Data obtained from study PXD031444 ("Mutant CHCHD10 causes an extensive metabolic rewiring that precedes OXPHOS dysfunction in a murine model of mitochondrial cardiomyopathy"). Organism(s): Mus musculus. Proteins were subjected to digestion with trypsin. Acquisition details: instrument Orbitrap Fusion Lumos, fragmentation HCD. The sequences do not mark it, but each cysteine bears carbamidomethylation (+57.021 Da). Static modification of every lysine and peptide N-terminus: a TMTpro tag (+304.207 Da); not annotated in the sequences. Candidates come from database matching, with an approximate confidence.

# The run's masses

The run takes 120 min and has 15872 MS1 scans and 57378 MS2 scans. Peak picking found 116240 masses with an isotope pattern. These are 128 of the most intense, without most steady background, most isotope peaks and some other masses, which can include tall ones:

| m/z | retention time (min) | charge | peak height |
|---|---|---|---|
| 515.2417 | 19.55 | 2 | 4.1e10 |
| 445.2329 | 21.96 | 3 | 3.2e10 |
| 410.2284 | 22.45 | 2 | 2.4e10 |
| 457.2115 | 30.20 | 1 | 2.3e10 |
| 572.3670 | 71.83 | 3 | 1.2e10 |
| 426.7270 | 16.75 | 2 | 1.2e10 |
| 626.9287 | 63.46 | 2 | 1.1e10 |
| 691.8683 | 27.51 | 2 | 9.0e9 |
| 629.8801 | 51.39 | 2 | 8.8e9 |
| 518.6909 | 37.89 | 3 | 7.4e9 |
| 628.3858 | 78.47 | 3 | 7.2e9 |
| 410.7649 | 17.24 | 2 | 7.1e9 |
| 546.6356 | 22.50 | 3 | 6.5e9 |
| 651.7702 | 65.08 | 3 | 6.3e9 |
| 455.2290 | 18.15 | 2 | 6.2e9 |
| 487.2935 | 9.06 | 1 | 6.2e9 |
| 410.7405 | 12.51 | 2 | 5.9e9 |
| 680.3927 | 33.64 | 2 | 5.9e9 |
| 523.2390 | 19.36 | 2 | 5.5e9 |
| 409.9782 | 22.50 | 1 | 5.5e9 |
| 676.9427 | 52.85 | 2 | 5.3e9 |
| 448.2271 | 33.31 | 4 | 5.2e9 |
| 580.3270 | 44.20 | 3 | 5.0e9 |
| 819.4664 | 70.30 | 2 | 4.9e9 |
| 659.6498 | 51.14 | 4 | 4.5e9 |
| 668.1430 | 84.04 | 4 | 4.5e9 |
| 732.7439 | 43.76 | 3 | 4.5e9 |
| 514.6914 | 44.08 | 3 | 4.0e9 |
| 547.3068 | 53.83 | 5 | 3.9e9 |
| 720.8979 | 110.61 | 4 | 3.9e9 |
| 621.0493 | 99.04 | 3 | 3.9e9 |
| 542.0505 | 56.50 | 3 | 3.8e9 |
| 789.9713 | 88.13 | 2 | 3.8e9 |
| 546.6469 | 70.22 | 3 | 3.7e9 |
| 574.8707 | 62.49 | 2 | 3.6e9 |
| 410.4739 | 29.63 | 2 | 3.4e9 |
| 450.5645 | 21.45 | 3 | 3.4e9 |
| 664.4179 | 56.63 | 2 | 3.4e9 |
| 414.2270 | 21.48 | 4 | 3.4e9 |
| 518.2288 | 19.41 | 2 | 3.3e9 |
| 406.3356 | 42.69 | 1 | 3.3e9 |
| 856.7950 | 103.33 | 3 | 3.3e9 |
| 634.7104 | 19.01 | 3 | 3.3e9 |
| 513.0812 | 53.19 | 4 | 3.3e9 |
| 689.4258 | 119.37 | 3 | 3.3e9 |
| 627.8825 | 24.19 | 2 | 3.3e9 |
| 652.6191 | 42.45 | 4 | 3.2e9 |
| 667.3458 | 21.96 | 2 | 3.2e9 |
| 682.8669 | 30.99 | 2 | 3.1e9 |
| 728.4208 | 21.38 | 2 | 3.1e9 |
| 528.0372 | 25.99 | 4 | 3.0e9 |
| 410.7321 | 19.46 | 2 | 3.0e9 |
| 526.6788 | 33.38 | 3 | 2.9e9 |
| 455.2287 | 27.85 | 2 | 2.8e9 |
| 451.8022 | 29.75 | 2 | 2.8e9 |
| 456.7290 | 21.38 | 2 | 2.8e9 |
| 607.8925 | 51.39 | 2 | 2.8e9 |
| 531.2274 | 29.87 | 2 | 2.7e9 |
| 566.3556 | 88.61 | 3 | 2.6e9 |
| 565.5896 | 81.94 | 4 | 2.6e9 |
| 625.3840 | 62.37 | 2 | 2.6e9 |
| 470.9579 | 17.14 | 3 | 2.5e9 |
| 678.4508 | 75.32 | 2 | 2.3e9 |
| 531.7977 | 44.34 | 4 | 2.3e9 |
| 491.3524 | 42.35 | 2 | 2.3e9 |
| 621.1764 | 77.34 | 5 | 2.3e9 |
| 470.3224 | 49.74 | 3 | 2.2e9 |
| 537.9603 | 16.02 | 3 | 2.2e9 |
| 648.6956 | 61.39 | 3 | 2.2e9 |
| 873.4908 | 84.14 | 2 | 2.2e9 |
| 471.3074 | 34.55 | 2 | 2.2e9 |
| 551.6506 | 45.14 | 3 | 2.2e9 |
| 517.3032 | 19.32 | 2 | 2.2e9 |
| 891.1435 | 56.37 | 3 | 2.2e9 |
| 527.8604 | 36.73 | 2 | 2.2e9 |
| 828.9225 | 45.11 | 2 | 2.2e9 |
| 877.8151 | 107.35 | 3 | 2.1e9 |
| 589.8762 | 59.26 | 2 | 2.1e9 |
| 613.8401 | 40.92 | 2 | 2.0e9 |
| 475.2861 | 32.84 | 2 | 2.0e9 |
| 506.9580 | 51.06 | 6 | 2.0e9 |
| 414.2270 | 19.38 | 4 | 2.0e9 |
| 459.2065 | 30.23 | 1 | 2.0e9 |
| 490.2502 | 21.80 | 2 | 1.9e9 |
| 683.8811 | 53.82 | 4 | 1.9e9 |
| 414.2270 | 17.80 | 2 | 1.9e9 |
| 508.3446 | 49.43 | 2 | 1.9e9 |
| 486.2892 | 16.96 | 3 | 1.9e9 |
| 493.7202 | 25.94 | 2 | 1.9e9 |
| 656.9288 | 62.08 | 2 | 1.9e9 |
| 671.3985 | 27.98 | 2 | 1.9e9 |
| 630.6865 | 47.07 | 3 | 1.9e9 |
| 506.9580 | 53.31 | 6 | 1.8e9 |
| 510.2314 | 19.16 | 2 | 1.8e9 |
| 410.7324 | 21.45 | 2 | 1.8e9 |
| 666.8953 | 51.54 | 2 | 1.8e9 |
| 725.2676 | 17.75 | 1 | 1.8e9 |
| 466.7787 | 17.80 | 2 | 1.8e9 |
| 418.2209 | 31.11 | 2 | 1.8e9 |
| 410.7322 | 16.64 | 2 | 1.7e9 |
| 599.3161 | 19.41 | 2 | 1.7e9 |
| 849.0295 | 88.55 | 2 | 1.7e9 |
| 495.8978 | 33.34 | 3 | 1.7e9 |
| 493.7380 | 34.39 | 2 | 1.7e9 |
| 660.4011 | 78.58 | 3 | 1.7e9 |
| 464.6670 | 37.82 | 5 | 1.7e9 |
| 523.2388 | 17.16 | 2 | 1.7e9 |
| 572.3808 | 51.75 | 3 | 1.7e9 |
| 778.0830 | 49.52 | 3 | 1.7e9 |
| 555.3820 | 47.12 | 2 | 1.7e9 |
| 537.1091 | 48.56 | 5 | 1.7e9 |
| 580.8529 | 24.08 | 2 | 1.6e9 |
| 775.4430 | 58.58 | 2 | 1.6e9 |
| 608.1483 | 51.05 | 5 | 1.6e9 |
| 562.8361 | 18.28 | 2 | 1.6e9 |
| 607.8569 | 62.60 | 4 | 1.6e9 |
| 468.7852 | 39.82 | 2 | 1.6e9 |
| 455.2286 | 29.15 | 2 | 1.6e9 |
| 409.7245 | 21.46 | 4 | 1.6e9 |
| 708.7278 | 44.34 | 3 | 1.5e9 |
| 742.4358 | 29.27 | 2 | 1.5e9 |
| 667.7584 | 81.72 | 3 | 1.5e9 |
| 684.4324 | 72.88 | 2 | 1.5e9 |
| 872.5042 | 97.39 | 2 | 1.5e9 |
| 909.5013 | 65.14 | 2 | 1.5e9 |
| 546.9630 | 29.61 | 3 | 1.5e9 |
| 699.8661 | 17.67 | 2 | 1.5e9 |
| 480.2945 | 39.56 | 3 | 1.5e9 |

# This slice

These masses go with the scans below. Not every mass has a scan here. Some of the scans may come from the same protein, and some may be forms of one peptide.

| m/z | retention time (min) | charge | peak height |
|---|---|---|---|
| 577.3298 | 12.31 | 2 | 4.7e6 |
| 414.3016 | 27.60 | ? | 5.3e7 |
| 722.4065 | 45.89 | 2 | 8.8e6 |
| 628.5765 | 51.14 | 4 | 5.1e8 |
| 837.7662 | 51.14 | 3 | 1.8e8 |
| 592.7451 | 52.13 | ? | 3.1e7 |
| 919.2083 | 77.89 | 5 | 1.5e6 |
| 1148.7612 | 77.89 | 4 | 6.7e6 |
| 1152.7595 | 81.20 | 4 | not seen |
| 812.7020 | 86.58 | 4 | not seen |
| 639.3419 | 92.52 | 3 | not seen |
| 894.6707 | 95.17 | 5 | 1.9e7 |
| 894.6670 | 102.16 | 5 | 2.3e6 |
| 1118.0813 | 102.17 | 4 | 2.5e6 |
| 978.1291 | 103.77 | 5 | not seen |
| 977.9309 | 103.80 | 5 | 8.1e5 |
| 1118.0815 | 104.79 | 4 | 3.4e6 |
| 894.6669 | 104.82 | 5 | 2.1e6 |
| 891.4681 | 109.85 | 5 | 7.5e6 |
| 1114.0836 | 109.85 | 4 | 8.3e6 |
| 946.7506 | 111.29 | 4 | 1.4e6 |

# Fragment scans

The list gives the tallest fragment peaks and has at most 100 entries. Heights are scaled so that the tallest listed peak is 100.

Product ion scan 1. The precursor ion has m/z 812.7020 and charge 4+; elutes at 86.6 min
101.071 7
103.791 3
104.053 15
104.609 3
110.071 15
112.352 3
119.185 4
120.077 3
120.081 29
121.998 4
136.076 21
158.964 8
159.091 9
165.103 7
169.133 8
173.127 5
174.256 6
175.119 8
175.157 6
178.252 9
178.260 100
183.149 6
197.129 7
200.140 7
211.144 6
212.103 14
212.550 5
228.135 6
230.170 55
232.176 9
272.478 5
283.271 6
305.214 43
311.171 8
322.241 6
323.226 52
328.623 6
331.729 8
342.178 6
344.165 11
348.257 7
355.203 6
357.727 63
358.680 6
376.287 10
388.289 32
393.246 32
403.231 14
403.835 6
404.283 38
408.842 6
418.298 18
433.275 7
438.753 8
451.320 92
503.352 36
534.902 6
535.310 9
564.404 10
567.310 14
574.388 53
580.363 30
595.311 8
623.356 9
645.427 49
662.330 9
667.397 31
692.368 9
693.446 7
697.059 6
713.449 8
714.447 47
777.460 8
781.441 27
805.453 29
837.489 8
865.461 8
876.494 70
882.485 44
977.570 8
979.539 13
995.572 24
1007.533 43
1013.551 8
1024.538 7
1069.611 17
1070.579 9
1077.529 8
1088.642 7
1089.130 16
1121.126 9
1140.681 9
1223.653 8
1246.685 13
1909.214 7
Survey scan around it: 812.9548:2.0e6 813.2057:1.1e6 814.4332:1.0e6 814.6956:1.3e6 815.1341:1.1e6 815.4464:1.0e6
Peak identities: y1+ 451.320, y2+ 580.363, y3+ 667.397, y4+ 781.441, y5+ 882.485, y6+ 995.572, y14++ 1121.126, b1+ 404.283, b2+ 503.352, b3+ 574.388, b4+ 645.427, b5+ 805.453, b6+ 876.494, b7+ 1007.533, b13++ 1013.551, b14++ 1070.579, y5-NH3+ 865.461, y14-CH4SO++ 1089.130, a1+ 376.287, a5+ 777.460, a7+ 979.539, PVM(+15.99) internal 344.165, Imm-M 104.053, Imm-W 159.091, intact tag 305.214
Sequence: VVAACAMPVM(+15.99)KGWNILTNSEK
Match confidence: 0.98
From: NADH-ubiquinone oxidoreductase 75 kDa subunit, mitochondrial (Ndufs1, Q91VD9)

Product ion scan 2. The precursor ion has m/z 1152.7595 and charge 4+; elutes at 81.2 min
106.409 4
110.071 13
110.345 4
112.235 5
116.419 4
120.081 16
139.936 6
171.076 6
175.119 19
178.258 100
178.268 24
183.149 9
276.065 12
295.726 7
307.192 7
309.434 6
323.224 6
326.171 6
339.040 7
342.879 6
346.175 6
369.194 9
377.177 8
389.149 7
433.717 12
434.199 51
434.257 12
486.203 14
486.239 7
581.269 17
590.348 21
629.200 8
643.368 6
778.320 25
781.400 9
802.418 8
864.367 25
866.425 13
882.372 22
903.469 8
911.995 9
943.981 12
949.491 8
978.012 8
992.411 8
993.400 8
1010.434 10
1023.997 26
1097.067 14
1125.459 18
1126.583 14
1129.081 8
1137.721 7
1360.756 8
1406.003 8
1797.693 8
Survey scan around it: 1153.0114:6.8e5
Peak identities: y1+ 175.119, y3+ 377.177, y4+ 434.199, y5+ 581.269, b1+ 434.257, b3+ 590.348, b5+ 866.425, b7+ 1126.583, b11++ 781.400, b14++ 943.981, b15++ 1023.997, b17++ 1129.081, y8-CH4SO+ 882.372, y9-CH4SO+ 1010.434, y10-CH4SO+ 1125.459, b6-CH4SO+ 949.491, PLD internal 326.171, LDC internal 389.149, PLDC internal 486.203, Imm-H 110.071, Imm-F 120.081
Sequence: EGVM(+15.99)EFLLANHPLDCPICDQGGECDLQDQSM(+15.99)MFGSDR
Match confidence: 0.60
Alternative assignments: EGVM(+15.99)EFLLANHPLDCPICDQGGECDLQDQSMM(+15.99)FGSDR - 0.30
The peaks do not settle the modification site.
From: NADH-ubiquinone oxidoreductase 75 kDa subunit, mitochondrial (Ndufs1, Q91VD9)

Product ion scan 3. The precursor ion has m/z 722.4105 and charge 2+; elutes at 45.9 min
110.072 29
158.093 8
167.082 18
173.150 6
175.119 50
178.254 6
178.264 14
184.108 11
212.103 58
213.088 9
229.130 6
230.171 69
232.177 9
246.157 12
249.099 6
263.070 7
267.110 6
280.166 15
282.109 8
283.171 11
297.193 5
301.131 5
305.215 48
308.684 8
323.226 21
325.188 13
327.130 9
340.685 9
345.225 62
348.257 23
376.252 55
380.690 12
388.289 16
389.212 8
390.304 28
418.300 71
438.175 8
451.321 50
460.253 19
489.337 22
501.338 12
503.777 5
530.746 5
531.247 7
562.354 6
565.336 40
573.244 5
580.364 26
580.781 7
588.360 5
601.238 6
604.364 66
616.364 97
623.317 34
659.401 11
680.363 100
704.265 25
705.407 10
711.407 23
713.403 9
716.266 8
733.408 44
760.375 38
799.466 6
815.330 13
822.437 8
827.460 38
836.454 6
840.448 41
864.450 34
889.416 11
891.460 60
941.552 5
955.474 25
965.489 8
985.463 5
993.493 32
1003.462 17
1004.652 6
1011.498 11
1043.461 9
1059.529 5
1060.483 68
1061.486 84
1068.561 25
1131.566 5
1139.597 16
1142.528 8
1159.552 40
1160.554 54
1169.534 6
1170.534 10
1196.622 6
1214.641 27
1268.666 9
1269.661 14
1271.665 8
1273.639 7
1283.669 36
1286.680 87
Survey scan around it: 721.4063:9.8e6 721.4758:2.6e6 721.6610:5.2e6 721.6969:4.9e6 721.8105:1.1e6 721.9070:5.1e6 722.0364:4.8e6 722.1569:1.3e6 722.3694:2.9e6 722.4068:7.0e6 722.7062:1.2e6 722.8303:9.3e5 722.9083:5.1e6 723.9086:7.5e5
Peak identities: y1+ 451.321, y2+ 580.364, y3+ 711.407, y4+ 840.448, y5+ 955.474, y6+ 1068.561, b1+ 376.252, b2+ 489.337, b3+ 604.364, b4+ 733.408, b5+ 864.450, b6+ 993.493, y2-H2O+ 562.354, y4-H2O+ 822.437, a1+ 348.257, a4+ 705.407, a5+ 836.454, a6+ 965.489, prec-H2O++ 713.403, intact tag 305.215
Sequence: ALDEMEK
Match confidence: 0.90
From: Paraspeckle component 1 (Pspc1, Q8R326)
Probable second peptide in the scan: IM(+15.99)DPNIVGNEHYDVAR (3+, m/z 721.70): y1+ 175.119, y2+ 246.157, y3+ 345.225, y4+ 460.253, b2+ 565.336, y5+ 623.317, b3+ 680.363, y6+ 760.375, y7+ 889.416, b5+ 891.460, y8+ 1003.462, y9+ 1060.483, y10+ 1159.552

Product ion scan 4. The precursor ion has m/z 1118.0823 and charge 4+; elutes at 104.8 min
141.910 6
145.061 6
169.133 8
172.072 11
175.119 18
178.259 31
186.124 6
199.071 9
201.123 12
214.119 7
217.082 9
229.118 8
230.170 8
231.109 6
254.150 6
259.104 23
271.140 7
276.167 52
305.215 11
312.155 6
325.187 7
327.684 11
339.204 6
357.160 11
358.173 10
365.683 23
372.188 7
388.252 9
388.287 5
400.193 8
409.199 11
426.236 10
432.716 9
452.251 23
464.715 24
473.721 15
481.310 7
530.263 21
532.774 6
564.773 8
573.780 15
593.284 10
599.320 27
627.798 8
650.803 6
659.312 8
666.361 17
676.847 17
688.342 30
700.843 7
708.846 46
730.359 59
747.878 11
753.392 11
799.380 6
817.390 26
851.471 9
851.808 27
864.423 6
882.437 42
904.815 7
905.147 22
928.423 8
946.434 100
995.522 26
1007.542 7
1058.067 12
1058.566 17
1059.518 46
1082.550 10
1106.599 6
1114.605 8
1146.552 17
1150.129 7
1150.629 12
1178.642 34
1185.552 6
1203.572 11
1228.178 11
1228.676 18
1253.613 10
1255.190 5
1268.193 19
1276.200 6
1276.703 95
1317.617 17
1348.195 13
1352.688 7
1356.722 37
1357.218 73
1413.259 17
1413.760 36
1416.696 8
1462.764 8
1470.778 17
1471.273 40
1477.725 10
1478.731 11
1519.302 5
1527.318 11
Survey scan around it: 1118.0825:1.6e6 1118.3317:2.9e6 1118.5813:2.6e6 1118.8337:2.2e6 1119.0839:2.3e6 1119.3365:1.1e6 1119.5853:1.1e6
Peak identities: y1+ 175.119, y2+ 276.167, y5+ 688.342, y12++ 747.878, y14++ 1007.542, y15++ 1058.067, y16++ 1114.605, y17++ 1150.129, y18++ 1178.642, y19++ 1228.178, y20++ 1276.703, y20+++ 851.471, y21++ 1356.722, y21+++ 904.815, y22++ 1413.259, y23++ 1470.778, y24++ 1527.318, b1+ 452.251, b2+ 599.320, b3+ 730.359, b4+ 817.390, b5+ 946.434, b6+ 1059.518, b7+ 1146.552, b8+ 1203.572, b9+ 1317.617, b10+ 1416.696, y12-NH3+ 1477.725, y20-NH3++ 1268.193, y21-NH3++ 1348.195, b3-CH4SO+ 666.361, b4-CH4SO+ 753.392, b4-H2O+ 799.380, b5-CH4SO+ 882.437, b5-H2O+ 928.423, b6-CH4SO+ 995.522, b7-CH4SO+ 1082.550, b8-H2O+ 1185.552, b9-CH4SO+ 1253.613, b10-CH4SO+ 1352.688, SG internal 145.061, GN internal 172.072, NV-CO internal 186.124, SE-H2O internal 199.071, LS internal 201.123, NV internal 214.119, SE internal 217.082, ID internal 229.118, PVG internal 254.150, SGN internal 259.104, GNV internal 271.140, PVGA internal 325.187, CPV internal 357.160, SGNV internal 358.173, LSGN internal 372.188, intact tag 305.215, y21+++ iso1 905.147, y15++ iso1 1058.566, y17++ iso1 1150.629, y19++ iso1 1228.676, y21++ iso1 1357.218, y22++ iso1 1413.760, y23++ iso1 1471.273, y12-NH3+ iso1 1478.731
Sequence: M(+15.99)FMSELSGNVIDICPVGALTSKPYAFTARPWETR
Match confidence: 0.99
From: NADH-ubiquinone oxidoreductase 75 kDa subunit, mitochondrial (Ndufs1, Q91VD9)

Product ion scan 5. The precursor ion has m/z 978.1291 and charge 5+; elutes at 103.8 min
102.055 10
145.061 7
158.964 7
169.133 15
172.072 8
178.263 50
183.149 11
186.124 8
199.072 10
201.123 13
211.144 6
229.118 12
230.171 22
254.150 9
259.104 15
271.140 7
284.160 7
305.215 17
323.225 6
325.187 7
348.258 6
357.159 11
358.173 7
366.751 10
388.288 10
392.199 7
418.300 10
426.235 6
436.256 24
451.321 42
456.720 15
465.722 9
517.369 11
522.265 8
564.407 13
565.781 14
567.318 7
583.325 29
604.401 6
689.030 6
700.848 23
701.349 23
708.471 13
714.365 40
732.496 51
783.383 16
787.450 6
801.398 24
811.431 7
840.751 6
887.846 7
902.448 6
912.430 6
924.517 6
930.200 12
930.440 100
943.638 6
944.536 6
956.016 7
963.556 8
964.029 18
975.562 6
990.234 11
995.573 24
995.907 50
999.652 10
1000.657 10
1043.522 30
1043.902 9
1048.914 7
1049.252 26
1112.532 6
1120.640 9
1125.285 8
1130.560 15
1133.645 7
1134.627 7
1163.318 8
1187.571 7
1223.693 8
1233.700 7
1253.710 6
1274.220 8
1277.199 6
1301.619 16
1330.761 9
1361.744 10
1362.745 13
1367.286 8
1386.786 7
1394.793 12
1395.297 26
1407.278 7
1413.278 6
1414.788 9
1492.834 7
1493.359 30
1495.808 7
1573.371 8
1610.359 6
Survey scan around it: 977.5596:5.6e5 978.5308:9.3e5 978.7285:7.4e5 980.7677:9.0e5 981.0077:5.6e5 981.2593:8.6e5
Peak identities: y1+ 451.321, y3+ 708.471, y6+ 1120.640, y13++ 964.029, y15++ 1223.693, y16++ 1274.220, y17++ 1330.761, y19++ 1394.793, y19+++ 930.200, y21+++ 995.573, y22+++ 1048.914, b1+ 436.256, b2+ 583.325, b3+ 714.365, b4+ 801.398, b5+ 930.440, b6+ 1043.522, b7+ 1130.560, b8+ 1187.571, b9+ 1301.619, b4-H2O+ 783.383, b5-H2O+ 912.430, a5+ 902.448, PVG internal 254.150, SGN internal 259.104, GNV internal 271.140, PVGA internal 325.187, CPV internal 357.159, SGNV internal 358.173, Imm-E 102.055, intact tag 305.215, y21+++ iso1 995.907, y22+++ iso1 1049.252, y19++ iso1 1395.297
Sequence: MFMSELSGNVIDICPVGALTSKPYAFTARPWETRK via the M+1 peak
Match confidence: 0.99
From: NADH-ubiquinone oxidoreductase 75 kDa subunit, mitochondrial (Ndufs1, Q91VD9)

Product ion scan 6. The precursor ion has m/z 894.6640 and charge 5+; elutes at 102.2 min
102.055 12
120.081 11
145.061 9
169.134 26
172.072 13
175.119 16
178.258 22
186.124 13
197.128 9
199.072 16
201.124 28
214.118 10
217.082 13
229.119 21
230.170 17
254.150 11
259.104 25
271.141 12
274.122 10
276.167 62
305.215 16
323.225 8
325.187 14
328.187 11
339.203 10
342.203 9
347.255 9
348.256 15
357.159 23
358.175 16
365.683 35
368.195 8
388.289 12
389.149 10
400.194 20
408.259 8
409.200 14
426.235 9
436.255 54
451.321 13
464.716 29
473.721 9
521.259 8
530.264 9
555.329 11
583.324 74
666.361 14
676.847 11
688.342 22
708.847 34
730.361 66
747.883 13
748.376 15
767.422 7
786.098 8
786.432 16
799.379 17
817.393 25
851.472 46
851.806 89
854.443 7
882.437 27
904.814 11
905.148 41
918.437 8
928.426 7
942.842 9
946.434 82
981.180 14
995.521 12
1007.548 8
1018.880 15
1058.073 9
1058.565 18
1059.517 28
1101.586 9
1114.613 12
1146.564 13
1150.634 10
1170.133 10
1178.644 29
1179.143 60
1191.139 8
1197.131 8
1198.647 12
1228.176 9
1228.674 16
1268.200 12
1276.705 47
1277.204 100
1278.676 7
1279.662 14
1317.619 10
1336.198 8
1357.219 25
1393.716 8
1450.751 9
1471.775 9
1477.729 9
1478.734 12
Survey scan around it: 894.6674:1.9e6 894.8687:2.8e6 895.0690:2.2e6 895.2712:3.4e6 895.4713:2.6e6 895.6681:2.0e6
The same neutral mass as scan 4, in a different charge state, but 3 min earlier. A modification may sit on another residue here, which would move the fragments between the two sites. Recurring here: that scan's y14++, y15++, y16++, y18++, y19++, y20++, y20+++ and y21+++.
Peak identities: y1+ 175.119, y2+ 276.167, y5+ 688.342, y12++ 747.883, y14++ 1007.548, y15++ 1058.073, y16++ 1114.613, y18++ 1178.644, y18+++ 786.098, y19++ 1228.176, y20++ 1276.705, y20+++ 851.472, y21+++ 904.814, b1+ 436.255, b2+ 583.324, b3+ 730.361, b4+ 817.393, b5+ 946.434, b6+ 1059.517, b9+ 1317.619, y12-NH3+ 1477.729, y18-NH3++ 1170.133, y20-NH3++ 1268.200, b3-CH4SO+ 666.361, b4-H2O+ 799.379, b5-CH4SO+ 882.437, b5-H2O+ 928.426, b6-CH4SO+ 995.521, a1+ 408.259, a2+ 555.329, a5+ 918.437, PVG internal 254.150, SGN internal 259.104, GNV internal 271.141, PVGA internal 325.187, VID internal 328.187, IDI internal 342.203, CPV internal 357.159, SGNV internal 358.175, DIC internal 389.149, Imm-E 102.055, Imm-F 120.081, intact tag 305.215, y18+++ iso1 786.432, y20+++ iso1 851.806, y18++ iso1 1179.143, y19++ iso1 1228.674, y20++ iso1 1277.204, y12-NH3+ iso1 1478.734
Sequence: MFM(+15.99)SELSGNVIDICPVGALTSKPYAFTARPWETR
Match confidence: 0.99
From: NADH-ubiquinone oxidoreductase 75 kDa subunit, mitochondrial (Ndufs1, Q91VD9)

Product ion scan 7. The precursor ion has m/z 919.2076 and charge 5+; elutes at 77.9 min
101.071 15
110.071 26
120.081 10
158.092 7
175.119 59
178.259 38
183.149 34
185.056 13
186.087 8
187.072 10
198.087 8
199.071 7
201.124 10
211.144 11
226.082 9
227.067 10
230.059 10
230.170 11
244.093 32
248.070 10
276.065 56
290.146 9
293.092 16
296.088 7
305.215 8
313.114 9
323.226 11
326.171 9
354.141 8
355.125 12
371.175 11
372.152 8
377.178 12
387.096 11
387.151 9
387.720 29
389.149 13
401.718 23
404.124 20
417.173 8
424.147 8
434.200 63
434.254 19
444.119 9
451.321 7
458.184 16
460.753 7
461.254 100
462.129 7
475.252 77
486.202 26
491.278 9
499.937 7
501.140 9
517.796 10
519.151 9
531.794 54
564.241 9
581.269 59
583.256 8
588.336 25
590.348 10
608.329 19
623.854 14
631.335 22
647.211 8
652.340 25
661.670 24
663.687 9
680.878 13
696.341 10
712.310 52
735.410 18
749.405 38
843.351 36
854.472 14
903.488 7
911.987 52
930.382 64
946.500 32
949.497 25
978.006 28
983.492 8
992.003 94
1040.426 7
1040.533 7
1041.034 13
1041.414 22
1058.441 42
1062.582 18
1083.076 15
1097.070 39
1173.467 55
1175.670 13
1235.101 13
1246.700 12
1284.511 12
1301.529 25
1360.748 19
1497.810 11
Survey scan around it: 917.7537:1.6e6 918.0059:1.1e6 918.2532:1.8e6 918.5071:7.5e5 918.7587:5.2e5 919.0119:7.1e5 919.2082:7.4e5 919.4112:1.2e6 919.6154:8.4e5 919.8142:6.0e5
Peak identities: y1+ 175.119, y2+ 290.146, y3+ 377.178, y4+ 434.200, y5+ 581.269, y6+ 712.310, y7+ 843.351, y8+ 930.382, y9+ 1058.441, y10+ 1173.467, y11+ 1301.529, b1+ 434.254, b2+ 491.278, b3+ 590.348, y1-NH3+ 158.092, y4-NH3+ 417.173, y5-NH3+ 564.241, y9-H2O+ 1040.426, y9-NH3+ 1041.414, y11-NH3+ 1284.511, b6-CH4SO+ 949.497, b7-CH4SO+ 1062.582, b8-CH4SO+ 1175.670, b9-CH4SO+ 1246.700, b10-CH4SO+ 1360.748, b11-CH4SO+ 1497.810, GGE-H2O internal 226.082, GGE internal 244.093, PLD internal 326.171, CPI internal 371.175, QDQ internal 372.152, LDC internal 389.149, CDQ internal 404.124, GECD internal 462.129, PLDC internal 486.202, PLDCP internal 583.256, PLDCPI internal 696.341, Imm-Q 101.071, Imm-H 110.071, Imm-F 120.081, intact tag 305.215
Sequence: EGVM(+15.99)EFLLANHPLDCPICDQGGECDLQDQSMMFGSDR
Match confidence: 0.90
From: NADH-ubiquinone oxidoreductase 75 kDa subunit, mitochondrial (Ndufs1, Q91VD9)

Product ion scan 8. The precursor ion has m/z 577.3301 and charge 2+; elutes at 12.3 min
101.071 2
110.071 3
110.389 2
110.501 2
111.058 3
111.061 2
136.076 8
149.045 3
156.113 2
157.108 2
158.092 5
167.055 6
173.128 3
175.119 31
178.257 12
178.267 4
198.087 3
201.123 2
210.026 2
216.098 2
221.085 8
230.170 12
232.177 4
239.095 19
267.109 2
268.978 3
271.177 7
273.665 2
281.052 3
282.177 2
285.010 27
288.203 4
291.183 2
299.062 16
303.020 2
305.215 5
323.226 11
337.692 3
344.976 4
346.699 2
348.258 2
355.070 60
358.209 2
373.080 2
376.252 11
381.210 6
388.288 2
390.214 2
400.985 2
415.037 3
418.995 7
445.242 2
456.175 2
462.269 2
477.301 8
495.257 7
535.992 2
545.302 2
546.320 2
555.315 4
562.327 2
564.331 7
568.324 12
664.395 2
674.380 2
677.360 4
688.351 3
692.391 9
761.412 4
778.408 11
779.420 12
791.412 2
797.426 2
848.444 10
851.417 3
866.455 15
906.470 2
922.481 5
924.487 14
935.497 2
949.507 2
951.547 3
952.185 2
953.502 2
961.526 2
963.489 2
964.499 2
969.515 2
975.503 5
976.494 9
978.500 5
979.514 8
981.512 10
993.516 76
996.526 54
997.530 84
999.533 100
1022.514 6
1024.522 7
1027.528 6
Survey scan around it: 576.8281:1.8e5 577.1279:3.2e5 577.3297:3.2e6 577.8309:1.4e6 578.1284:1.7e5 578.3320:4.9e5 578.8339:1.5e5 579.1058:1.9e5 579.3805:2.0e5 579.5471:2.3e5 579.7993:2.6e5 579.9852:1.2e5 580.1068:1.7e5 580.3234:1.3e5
Peak identities: y1+ 175.119, y2+ 288.203, y4+ 462.269, y6+ 677.360, y7+ 778.408, b1+ 376.252, b2+ 477.301, b3+ 564.331, b4+ 692.391, b5+ 779.420, b6+ 866.455, y1-H2O+ 157.108, y1-NH3+ 158.092, y2-NH3+ 271.177, y3-NH3+ 358.209, y4-NH3+ 445.242, b3-H2O+ 546.320, b4-H2O+ 674.380, b5-H2O+ 761.412, b6-H2O+ 848.444, b7-H2O+ 961.526, a1+ 348.258, a4+ 664.395, prec-H2O++ 568.324, Imm-Q 101.071, intact tag 305.215
Sequence: ATSQSSIR
Match confidence: 0.99
From: Thioredoxin-related transmembrane protein 1 (Tmx1, Q8VBT0)

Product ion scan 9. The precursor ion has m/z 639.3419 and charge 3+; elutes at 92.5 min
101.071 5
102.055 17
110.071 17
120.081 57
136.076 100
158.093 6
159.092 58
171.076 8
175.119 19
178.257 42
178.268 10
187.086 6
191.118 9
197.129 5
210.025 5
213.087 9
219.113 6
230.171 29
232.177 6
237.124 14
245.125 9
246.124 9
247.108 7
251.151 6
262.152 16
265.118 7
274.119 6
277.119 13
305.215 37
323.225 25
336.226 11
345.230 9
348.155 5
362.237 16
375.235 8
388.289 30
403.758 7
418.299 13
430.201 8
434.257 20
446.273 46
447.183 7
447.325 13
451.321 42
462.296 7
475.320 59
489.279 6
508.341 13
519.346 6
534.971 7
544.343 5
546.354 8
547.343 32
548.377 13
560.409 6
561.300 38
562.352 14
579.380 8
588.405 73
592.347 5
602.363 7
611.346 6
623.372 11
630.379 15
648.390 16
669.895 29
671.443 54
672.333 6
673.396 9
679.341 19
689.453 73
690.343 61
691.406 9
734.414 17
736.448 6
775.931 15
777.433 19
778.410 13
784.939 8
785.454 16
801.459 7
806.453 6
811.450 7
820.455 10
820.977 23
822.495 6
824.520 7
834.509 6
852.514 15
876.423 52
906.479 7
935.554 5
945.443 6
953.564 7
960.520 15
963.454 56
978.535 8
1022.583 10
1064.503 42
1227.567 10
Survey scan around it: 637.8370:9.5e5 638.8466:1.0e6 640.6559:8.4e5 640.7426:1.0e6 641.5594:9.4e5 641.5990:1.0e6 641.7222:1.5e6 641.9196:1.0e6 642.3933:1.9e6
Peak identities: y1+ 175.119, y2+ 262.152, y3+ 375.235, y4+ 446.273, y5+ 561.300, y6+ 690.343, y7+ 876.423, y8+ 963.454, y9+ 1064.503, y10+ 1227.567, b1+ 362.237, b2+ 475.320, b3+ 588.405, b4+ 689.453, b5+ 852.514, b6+ 953.564, y1-NH3+ 158.093, y2-NH3+ 245.125, y6-H2O+ 672.333, y7-NH3++ 430.201, y8-H2O+ 945.443, b4-H2O+ 671.443, b5-H2O+ 834.509, b6-H2O+ 935.554, b7-H2O+ 1022.583, a2+ 447.325, a3+ 560.409, a5+ 824.520, TY-CO internal 237.124, SW-CO internal 246.124, TY-H2O internal 247.108, TY internal 265.118, SW internal 274.119, Imm-E 102.055, Imm-Y 136.076, Imm-W 159.092, intact tag 305.215
Sequence: GLLTYTSWEDALSR
Match confidence: 0.99
From: NADH-ubiquinone oxidoreductase 75 kDa subunit, mitochondrial (Ndufs1, Q91VD9)

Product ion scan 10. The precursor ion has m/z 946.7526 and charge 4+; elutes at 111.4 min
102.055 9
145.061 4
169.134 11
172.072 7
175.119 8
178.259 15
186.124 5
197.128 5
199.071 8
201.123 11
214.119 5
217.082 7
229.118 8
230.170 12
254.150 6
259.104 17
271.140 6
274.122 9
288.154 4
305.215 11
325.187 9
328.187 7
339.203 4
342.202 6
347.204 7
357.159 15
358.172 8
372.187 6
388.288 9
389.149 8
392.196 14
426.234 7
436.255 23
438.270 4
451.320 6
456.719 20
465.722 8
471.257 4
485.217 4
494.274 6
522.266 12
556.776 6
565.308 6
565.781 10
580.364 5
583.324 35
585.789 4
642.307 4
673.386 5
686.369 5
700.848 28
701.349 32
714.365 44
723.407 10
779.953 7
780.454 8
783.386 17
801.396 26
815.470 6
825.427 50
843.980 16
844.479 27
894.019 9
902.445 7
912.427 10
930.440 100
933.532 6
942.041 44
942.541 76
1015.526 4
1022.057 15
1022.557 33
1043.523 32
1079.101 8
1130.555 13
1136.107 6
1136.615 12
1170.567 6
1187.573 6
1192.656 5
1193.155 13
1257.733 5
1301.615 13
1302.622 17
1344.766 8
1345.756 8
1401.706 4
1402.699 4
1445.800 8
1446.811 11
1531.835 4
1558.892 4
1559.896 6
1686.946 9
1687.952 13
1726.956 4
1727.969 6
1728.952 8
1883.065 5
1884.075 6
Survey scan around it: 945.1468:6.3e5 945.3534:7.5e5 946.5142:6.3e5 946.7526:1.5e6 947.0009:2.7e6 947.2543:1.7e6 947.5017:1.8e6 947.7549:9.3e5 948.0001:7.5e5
Against scan 6, the neutral mass is about 685.30 Da lighter. The peaks in common include that scan's b1+, b2+ and y1+.
Peak identities: y1+ 175.119, y3+ 347.204, y4+ 494.274, y5+ 565.308, y7+ 825.427, y8+ 1257.733, y9+ 1344.766, y10+ 1445.800, y10++ 723.407, y11+ 1558.892, y11++ 779.953, y12++ 815.470, y13+ 1686.946, y13++ 843.980, y15+ 1883.065, y15++ 942.041, y16++ 1022.057, y18++ 1136.107, y19++ 1192.656, b1+ 436.255, b2+ 583.324, b3+ 714.365, b4+ 801.396, b5+ 930.440, b6+ 1043.523, b7+ 1130.555, b8+ 1187.573, b9+ 1301.615, y15-NH3++ 933.532, b4-H2O+ 783.386, b5-H2O+ 912.427, a3+ 686.369, a5+ 902.445, a6+ 1015.526, SG internal 145.061, PV-CO internal 169.134, GN internal 172.072, NV-CO internal 186.124, PV internal 197.128, SE-H2O internal 199.071, LS internal 201.123, NV internal 214.119, SE internal 217.082, ID internal 229.118, PVG internal 254.150, SGN internal 259.104, GNV internal 271.140, IC internal 274.122, PVGA internal 325.187, VID internal 328.187, IDI internal 342.202, CPV internal 357.159, SGNV internal 358.172, LSGN internal 372.187, DIC internal 389.149, PVGAL internal 438.270, SKPY internal 780.454, Imm-E 102.055, intact tag 305.215, y13++ iso1 844.479, y15++ iso1 942.541, y16++ iso1 1022.557, y18++ iso1 1136.615, y19++ iso1 1193.155, b9+ iso1 1302.622, y10+ iso1 1446.811, y11+ iso1 1559.896, y13+ iso1 1687.952, y15+ iso1 1884.075
Sequence: MFMSELSGNVIDICPVGALTSKPYAFTAR
Match confidence: 0.99
From: NADH-ubiquinone oxidoreductase 75 kDa subunit, mitochondrial (Ndufs1, Q91VD9)

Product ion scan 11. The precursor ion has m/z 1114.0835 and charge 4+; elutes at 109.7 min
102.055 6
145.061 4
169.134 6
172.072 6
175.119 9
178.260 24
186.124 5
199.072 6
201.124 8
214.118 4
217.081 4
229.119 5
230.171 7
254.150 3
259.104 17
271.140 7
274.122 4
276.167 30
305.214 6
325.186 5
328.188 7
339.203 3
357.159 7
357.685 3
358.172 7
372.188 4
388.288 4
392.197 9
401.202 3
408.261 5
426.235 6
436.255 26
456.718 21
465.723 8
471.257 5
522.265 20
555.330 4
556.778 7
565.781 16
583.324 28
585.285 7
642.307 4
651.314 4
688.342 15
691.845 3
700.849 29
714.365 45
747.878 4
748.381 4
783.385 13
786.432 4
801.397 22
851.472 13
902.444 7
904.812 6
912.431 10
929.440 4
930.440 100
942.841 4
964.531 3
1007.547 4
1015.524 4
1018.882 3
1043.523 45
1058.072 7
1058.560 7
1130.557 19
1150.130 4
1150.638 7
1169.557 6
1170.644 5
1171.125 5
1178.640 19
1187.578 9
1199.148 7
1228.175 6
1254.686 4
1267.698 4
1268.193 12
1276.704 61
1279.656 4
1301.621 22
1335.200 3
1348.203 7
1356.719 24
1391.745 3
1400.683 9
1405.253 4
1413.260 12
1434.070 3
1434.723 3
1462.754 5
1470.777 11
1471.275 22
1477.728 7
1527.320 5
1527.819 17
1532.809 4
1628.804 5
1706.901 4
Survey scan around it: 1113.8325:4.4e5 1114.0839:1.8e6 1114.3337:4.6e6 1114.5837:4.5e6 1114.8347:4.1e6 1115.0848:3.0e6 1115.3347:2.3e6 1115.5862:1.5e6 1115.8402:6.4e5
Relative to scan 6, the neutral mass is about 15.98 Da lighter. The peaks in common include that scan's y12++, y14++, y15++, y18++, y19++, y20++, y20+++ and y21+++. Moved by the same mass: that scan's b3+ to 714.365, b4+ to 801.397, b5+ to 930.440, b6+ to 1043.523, b9+ to 1301.621.
Peak identities: y1+ 175.119, y2+ 276.167, y5+ 688.342, y12++ 747.878, y14++ 1007.547, y15++ 1058.072, y17++ 1150.130, y18++ 1178.640, y19++ 1228.175, y20++ 1276.704, y20+++ 851.472, y21++ 1356.719, y21+++ 904.812, y22++ 1413.260, y23++ 1470.777, y24++ 1527.320, b1+ 436.255, b2+ 583.324, b3+ 714.365, b4+ 801.397, b5+ 930.440, b6+ 1043.523, b7+ 1130.557, b8+ 1187.578, b9+ 1301.621, b10+ 1400.683, b12+ 1628.804, y12-NH3+ 1477.728, y20-H2O++ 1267.698, y20-NH3++ 1268.193, y21-NH3++ 1348.203, b4-H2O+ 783.385, b5-H2O+ 912.431, b8-H2O+ 1169.557, b22-H2O++ 1471.275, a1+ 408.261, a2+ 555.330, a5+ 902.444, a6+ 1015.524, SG internal 145.061, GN internal 172.072, NV-CO internal 186.124, SE-H2O internal 199.072, LS internal 201.124, NV internal 214.118, SE internal 217.081, ID internal 229.119, PVG internal 254.150, SGN internal 259.104, GNV internal 271.140, IC internal 274.122, PVGA internal 325.186, VID internal 328.188, CPV internal 357.159, SGNV internal 358.172, LSGN internal 372.188, PYAFTA internal 651.314, Imm-E 102.055, intact tag 305.214, y12++ iso1 748.381, y17++ iso1 1150.638, y24++ iso1 1527.819
Sequence: MFMSELSGNVIDICPVGALTSKPYAFTARPWETR
Match confidence: 0.99
From: NADH-ubiquinone oxidoreductase 75 kDa subunit, mitochondrial (Ndufs1, Q91VD9)

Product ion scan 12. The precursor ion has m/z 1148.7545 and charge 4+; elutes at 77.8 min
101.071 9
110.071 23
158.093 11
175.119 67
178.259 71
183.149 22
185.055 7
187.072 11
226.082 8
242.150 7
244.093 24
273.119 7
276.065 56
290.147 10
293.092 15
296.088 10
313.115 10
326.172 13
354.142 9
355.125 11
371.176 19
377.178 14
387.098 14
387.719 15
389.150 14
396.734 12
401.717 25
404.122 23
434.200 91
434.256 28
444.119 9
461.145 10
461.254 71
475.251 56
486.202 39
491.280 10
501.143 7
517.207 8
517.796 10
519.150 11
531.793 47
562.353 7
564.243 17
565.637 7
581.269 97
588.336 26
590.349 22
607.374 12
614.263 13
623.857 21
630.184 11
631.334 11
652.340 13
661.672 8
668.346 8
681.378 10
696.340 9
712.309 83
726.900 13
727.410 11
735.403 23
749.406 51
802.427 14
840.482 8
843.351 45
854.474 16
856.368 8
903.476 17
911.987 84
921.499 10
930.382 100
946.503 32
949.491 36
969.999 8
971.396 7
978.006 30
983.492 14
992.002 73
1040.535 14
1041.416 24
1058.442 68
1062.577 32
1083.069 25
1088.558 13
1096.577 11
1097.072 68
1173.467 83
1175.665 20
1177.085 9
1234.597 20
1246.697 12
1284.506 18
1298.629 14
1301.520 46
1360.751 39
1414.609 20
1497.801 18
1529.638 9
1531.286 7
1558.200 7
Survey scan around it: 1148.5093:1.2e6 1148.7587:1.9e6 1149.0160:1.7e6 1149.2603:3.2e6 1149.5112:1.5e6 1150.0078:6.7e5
The same neutral mass as scan 7, at another charge and at about the same time. Recurring here: scan 7's y4+, y5+, y6+, y7+, y8+, y9+, y10+ and y11+.
Peak identities: y1+ 175.119, y2+ 290.147, y3+ 377.178, y4+ 434.200, y5+ 581.269, y6+ 712.309, y7+ 843.351, y8+ 930.382, y9+ 1058.442, y10+ 1173.467, y11+ 1301.520, y12+ 1414.609, y13+ 1529.638, b1+ 434.256, b2+ 491.280, b3+ 590.349, y1-NH3+ 158.093, y2-NH3+ 273.119, y5-NH3+ 564.243, y9-NH3+ 1041.416, y11-NH3+ 1284.506, b5-CH4SO+ 802.427, b6-CH4SO+ 949.491, b7-CH4SO+ 1062.577, b8-CH4SO+ 1175.665, b9-CH4SO+ 1246.697, b10-CH4SO+ 1360.751, b11-CH4SO+ 1497.801, a3+ 562.353, GGE-H2O internal 226.082, GGE internal 244.093, PLD internal 326.172, CPI internal 371.176, LDC internal 389.150, CDQ internal 404.122, CDQG internal 461.145, PLDC internal 486.202, ICDQ internal 517.207, PICDQ internal 614.263, PLDCPI internal 696.340, Imm-Q 101.071, Imm-H 110.071
Sequence: EGVM(+15.99)EFLLANHPLDCPICDQGGECDLQDQSMMFGSDR
Match confidence: 0.90
From: NADH-ubiquinone oxidoreductase 75 kDa subunit, mitochondrial (Ndufs1, Q91VD9)

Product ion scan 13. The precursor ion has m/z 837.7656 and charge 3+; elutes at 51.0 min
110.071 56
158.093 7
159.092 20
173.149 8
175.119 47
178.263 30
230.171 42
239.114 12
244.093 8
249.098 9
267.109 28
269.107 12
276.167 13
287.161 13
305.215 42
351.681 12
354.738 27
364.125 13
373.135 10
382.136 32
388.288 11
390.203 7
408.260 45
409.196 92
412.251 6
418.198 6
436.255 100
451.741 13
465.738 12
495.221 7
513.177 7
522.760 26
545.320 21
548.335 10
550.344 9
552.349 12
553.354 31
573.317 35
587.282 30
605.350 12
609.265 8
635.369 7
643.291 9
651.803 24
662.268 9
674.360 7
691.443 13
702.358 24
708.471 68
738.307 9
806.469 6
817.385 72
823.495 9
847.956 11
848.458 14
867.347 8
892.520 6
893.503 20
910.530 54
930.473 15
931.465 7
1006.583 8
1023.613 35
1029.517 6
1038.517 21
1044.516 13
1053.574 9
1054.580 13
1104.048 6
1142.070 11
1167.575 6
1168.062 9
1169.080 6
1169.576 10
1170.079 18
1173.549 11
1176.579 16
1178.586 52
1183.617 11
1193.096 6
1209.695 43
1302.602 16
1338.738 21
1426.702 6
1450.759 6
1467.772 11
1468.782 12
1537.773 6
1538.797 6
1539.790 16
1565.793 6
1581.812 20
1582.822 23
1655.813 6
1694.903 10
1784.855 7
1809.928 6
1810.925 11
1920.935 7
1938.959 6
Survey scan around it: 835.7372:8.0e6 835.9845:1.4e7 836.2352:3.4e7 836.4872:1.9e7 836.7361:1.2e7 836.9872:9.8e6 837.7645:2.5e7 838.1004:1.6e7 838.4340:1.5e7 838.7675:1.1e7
Peak identities: y1+ 175.119, y2+ 276.167, y3+ 708.471, y3++ 354.738, y4+ 823.495, y4++ 412.251, y5+ 910.530, y6+ 1023.613, y7+ 1209.695, y7++ 605.350, y8+ 1338.738, y9+ 1467.772, y10+ 1581.812, y11+ 1694.903, y11++ 847.956, y12+ 1809.928, y13+ 1938.959, y14++ 1038.517, b1+ 436.255, b2+ 573.317, b2++ 287.161, b3+ 702.358, b3++ 351.681, b4+ 817.385, b4++ 409.196, b5+ 930.473, b5++ 465.738, b6+ 1044.516, b6++ 522.760, b7+ 1173.549, b7++ 587.282, b8+ 1302.602, b8++ 651.803, b14++ 1169.080, y1-NH3+ 158.093, y3-NH3+ 691.443, y4-NH3+ 806.469, y5-H2O+ 892.520, y5-NH3+ 893.503, y6-NH3+ 1006.583, y9-NH3+ 1450.759, y14-H2O++ 1029.517, b8-NH3++ 643.291, a1+ 408.260, a2+ 545.320, a3+ 674.360, HE-CO internal 239.114, NE internal 244.093, HE-H2O internal 249.098, HE internal 267.109, HED-H2O internal 364.125, NEE internal 373.135, HED internal 382.136, HEDI internal 495.221, DK internal 548.335, SDK internal 635.369, Imm-H 110.071, Imm-W 159.092, intact tag 305.215, y11++ iso1 848.458, b14++ iso1 1169.576, b14++ iso2 1170.079, y9+ iso1 1468.782, y10+ iso1 1582.822, y12+ iso1 1810.925
Sequence: MHEDINEEWISDKTR
Match confidence: 0.99
From: NADH-ubiquinone oxidoreductase 75 kDa subunit, mitochondrial (Ndufs1, Q91VD9)

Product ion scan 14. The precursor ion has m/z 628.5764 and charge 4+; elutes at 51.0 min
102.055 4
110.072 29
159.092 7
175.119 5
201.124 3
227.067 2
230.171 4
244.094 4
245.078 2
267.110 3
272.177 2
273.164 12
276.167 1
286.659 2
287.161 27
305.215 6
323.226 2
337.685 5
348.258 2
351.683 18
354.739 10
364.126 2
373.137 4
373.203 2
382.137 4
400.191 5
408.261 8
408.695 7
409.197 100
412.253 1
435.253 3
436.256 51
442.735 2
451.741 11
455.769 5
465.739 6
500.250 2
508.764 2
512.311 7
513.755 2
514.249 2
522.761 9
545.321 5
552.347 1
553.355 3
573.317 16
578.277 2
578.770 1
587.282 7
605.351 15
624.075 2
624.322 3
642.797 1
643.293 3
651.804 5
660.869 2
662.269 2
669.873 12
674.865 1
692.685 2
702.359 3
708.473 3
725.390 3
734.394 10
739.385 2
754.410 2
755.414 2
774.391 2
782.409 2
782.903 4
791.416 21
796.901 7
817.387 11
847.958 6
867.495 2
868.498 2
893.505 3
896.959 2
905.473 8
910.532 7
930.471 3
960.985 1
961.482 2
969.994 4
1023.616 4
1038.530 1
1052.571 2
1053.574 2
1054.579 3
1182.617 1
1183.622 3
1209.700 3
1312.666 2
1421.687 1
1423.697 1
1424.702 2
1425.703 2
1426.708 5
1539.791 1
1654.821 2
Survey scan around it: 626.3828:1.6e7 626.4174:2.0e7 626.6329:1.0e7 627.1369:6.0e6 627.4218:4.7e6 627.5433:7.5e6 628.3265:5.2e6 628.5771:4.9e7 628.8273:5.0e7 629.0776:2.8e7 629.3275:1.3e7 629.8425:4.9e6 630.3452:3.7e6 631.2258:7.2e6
The same neutral mass as scan 13, at another charge and at about the same time. The peaks in common include scan 13's y3++, y4++, y5+, y6+, y7+, y7++, y11++ and y14++.
Peak identities: y1+ 175.119, y2+ 276.167, y3+ 708.473, y3++ 354.739, y4++ 412.253, y5+ 910.532, y5++ 455.769, y6+ 1023.616, y6++ 512.311, y7+ 1209.700, y7++ 605.351, y8++ 669.873, y9++ 734.394, y10++ 791.416, y11++ 847.958, y12++ 905.473, y13++ 969.994, y14++ 1038.530, y14+++ 692.685, b1+ 436.256, b2+ 573.317, b2++ 287.161, b3+ 702.359, b3++ 351.683, b4+ 817.387, b4++ 409.197, b5+ 930.471, b5++ 465.739, b6++ 522.761, b7++ 587.282, b8++ 651.804, y5-NH3+ 893.505, y8-H2O++ 660.869, y9-H2O++ 725.390, y10-H2O++ 782.409, y10-NH3++ 782.903, y12-NH3++ 896.959, y13-H2O++ 960.985, y13-NH3++ 961.482, b4-H2O++ 400.191, b6-H2O++ 513.755, b6-NH3++ 514.249, b7-H2O++ 578.277, b7-NH3++ 578.770, b8-H2O++ 642.797, b8-NH3++ 643.293, a1+ 408.261, a2+ 545.321, prec-H2O++++ 624.075, prec-NH3++++ 624.322, IS internal 201.124, ED-H2O internal 227.067, NE internal 244.094, ED internal 245.078, HE internal 267.110, HED-H2O internal 364.126, NEE internal 373.137, HED internal 382.137, Imm-E 102.055, Imm-H 110.072, Imm-W 159.092, intact tag 305.215
Sequence: MHEDINEEWISDKTR
Match confidence: 0.99
From: NADH-ubiquinone oxidoreductase 75 kDa subunit, mitochondrial (Ndufs1, Q91VD9)

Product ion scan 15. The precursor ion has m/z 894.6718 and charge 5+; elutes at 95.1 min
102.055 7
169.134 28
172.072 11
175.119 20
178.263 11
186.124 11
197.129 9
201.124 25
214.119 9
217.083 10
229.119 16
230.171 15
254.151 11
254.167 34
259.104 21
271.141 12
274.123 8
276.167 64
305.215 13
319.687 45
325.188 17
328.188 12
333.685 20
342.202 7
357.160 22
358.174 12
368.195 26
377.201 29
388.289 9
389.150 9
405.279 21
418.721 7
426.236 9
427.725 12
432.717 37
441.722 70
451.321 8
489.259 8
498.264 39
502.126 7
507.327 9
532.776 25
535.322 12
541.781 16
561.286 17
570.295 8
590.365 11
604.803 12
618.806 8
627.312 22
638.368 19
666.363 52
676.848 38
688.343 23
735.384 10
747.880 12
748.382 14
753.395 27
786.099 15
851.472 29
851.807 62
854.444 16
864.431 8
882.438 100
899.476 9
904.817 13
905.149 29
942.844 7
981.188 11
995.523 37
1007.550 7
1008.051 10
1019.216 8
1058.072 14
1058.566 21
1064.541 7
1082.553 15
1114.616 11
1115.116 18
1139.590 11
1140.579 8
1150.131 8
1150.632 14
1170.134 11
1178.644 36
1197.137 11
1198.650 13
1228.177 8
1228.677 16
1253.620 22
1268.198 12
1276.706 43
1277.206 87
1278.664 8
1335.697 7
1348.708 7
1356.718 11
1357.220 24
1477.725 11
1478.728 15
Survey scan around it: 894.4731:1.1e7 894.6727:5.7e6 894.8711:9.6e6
Same neutral mass as scan 4, at another charge, but 10 min earlier. Shared peaks include that scan's y16++, y17++, y18++, y19++, y20++, y20+++, y21++ and y21+++.
Peak identities: y1+ 175.119, y2+ 276.167, y5+ 688.343, y12++ 747.880, y14++ 1007.550, y15++ 1058.072, y16++ 1114.616, y17++ 1150.131, y18++ 1178.644, y18+++ 786.099, y19++ 1228.177, y20++ 1276.706, y20+++ 851.472, y21++ 1356.718, y21+++ 904.817, y12-NH3+ 1477.725, y18-NH3++ 1170.134, y20-NH3++ 1268.198, b2-CH4SO+ 535.322, b3-CH4SO+ 666.363, b4-CH4SO+ 753.395, b5-CH4SO+ 882.438, b6-CH4SO+ 995.523, b7-CH4SO+ 1082.553, b9-CH4SO+ 1253.620, Imm-E 102.055, intact tag 305.215, y12++ iso1 748.382, y20+++ iso1 851.807, y21+++ iso1 905.149, y14++ iso1 1008.051, y15++ iso1 1058.566, y16++ iso1 1115.116, y17++ iso1 1150.632, y19++ iso1 1228.677, y20++ iso1 1277.206, y21++ iso1 1357.220, y12-NH3+ iso1 1478.728
Sequence: M(+15.99)FMSELSGNVIDICPVGALTSKPYAFTARPWETR
Match confidence: 0.75
Alternative assignments: MFM(+15.99)SELSGNVIDICPVGALTSKPYAFTARPWETR - 0.10
The peaks do not settle the modification site.
From: NADH-ubiquinone oxidoreductase 75 kDa subunit, mitochondrial (Ndufs1, Q91VD9)

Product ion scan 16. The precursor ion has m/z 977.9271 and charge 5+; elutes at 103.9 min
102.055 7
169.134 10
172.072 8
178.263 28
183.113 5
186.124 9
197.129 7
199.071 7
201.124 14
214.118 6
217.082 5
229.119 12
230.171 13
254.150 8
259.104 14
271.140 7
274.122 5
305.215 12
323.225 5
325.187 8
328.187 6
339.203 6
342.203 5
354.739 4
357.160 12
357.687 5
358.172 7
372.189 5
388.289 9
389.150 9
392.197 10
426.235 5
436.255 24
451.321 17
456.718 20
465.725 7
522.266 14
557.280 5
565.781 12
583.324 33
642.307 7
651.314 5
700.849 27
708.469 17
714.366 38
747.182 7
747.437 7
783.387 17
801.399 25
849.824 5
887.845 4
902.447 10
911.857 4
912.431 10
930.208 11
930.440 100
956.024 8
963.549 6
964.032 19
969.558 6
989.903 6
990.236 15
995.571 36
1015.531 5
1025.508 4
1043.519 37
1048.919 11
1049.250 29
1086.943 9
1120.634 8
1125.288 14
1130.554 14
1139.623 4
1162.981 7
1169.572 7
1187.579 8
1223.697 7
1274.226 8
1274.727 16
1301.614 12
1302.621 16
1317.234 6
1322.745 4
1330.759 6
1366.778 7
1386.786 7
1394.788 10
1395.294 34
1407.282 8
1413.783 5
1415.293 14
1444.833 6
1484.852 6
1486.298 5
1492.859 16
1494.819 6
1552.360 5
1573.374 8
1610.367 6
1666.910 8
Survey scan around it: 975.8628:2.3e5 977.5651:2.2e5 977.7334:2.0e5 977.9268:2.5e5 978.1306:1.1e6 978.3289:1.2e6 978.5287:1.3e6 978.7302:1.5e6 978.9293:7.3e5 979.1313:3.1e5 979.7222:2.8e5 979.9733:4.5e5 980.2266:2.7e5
Compared with scan 11, the neutral mass is about 432.29 Da heavier. The peaks in common include scan 11's b2+, b3+, b4+, b5+, b6+, b7+, b8+ and b9+. Shifted by that mass, divided by the ion's charge: scan 11's y2+ to 708.469 (y3+ here), y5+ to 1120.634 (y6+ here), y12++ to 964.032 (y13++ here), y14++ to 1223.697 (y15++ here), y15++ to 1274.226 (y16++ here).
Peak identities: y1+ 451.321, y3+ 708.469, y3++ 354.739, y6+ 1120.634, y13++ 964.032, y15++ 1223.697, y16++ 1274.226, y16+++ 849.824, y17++ 1330.759, y19++ 1394.788, y19+++ 930.208, y21++ 1492.859, y21+++ 995.571, y22+++ 1048.919, b1+ 436.255, b2+ 583.324, b3+ 714.366, b4+ 801.399, b5+ 930.440, b6+ 1043.519, b7+ 1130.554, b8+ 1187.579, b9+ 1301.614, b24++ 1610.367, b4-H2O+ 783.387, b5-H2O+ 912.431, b6-H2O+ 1025.508, b8-H2O+ 1169.572, a5+ 902.447, a6+ 1015.531, PV-CO internal 169.134, GN internal 172.072, LS-H2O internal 183.113, NV-CO internal 186.124, PV internal 197.129, SE-H2O internal 199.071, LS internal 201.124, NV internal 214.118, SE internal 217.082, ID internal 229.119, PVG internal 254.150, SGN internal 259.104, GNV internal 271.140, IC internal 274.122, PVGA internal 325.187, VID internal 328.187, IDI internal 342.203, CPV internal 357.160, SGNV internal 358.172, LSGN internal 372.189, DIC internal 389.150, PYAFTA internal 651.314, Imm-E 102.055, intact tag 305.215, y22+++ iso1 1049.250, y16++ iso1 1274.727, b9+ iso1 1302.621
Sequence: MFMSELSGNVIDICPVGALTSKPYAFTARPWETRK
Match confidence: 0.99
From: NADH-ubiquinone oxidoreductase 75 kDa subunit, mitochondrial (Ndufs1, Q91VD9)

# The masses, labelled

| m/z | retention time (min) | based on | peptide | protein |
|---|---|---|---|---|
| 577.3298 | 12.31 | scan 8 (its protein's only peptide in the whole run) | ATSQSSIR | Tmx1 (rests on one peptide) |
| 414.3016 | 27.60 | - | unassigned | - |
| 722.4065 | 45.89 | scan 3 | ALDEMEK | Pspc1 |
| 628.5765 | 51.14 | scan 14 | MHEDINEEWISDKTR | Ndufs1 |
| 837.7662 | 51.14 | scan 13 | MHEDINEEWISDKTR | Ndufs1 |
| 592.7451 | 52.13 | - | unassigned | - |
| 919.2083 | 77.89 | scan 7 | EGVM(+15.99)EFLLANHPLDCPICDQGGECDLQDQSMMFGSDR | Ndufs1 |
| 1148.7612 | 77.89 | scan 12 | EGVM(+15.99)EFLLANHPLDCPICDQGGECDLQDQSMMFGSDR | Ndufs1 |
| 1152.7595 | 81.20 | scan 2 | EGVM(+15.99)EFLLANHPLDCPICDQGGECDLQDQSM(+15.99)MFGSDR (site uncertain) | Ndufs1 |
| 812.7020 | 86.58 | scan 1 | VVAACAMPVM(+15.99)KGWNILTNSEK | Ndufs1 |
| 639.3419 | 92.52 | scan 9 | GLLTYTSWEDALSR | Ndufs1 |
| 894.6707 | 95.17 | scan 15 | M(+15.99)FMSELSGNVIDICPVGALTSKPYAFTARPWETR (site uncertain) | Ndufs1 |
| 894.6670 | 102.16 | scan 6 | MFM(+15.99)SELSGNVIDICPVGALTSKPYAFTARPWETR | Ndufs1 |
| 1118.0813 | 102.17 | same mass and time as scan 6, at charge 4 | MFM(+15.99)SELSGNVIDICPVGALTSKPYAFTARPWETR | Ndufs1 |
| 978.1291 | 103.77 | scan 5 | MFMSELSGNVIDICPVGALTSKPYAFTARPWETRK via the M+1 peak | Ndufs1 |
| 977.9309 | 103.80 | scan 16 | MFMSELSGNVIDICPVGALTSKPYAFTARPWETRK | Ndufs1 |
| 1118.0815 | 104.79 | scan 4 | M(+15.99)FMSELSGNVIDICPVGALTSKPYAFTARPWETR | Ndufs1 |
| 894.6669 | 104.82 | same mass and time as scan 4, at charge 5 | M(+15.99)FMSELSGNVIDICPVGALTSKPYAFTARPWETR | Ndufs1 |
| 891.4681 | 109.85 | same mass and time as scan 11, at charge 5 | MFMSELSGNVIDICPVGALTSKPYAFTARPWETR | Ndufs1 |
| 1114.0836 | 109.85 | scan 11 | MFMSELSGNVIDICPVGALTSKPYAFTARPWETR | Ndufs1 |
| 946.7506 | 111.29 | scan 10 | MFMSELSGNVIDICPVGALTSKPYAFTAR | Ndufs1 |

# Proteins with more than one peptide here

- Scans 1, 2, 4, 5, 6, 7, 9, 10, 11, 12, 13, 14, 15 and 16: 7 peptides of NADH-ubiquinone oxidoreductase 75 kDa subunit, mitochondrial (Ndufs1, Q91VD9). These scans cover residues 88-108, 114-150, 213-247, 277-291 and 312-325 of its 727 residues.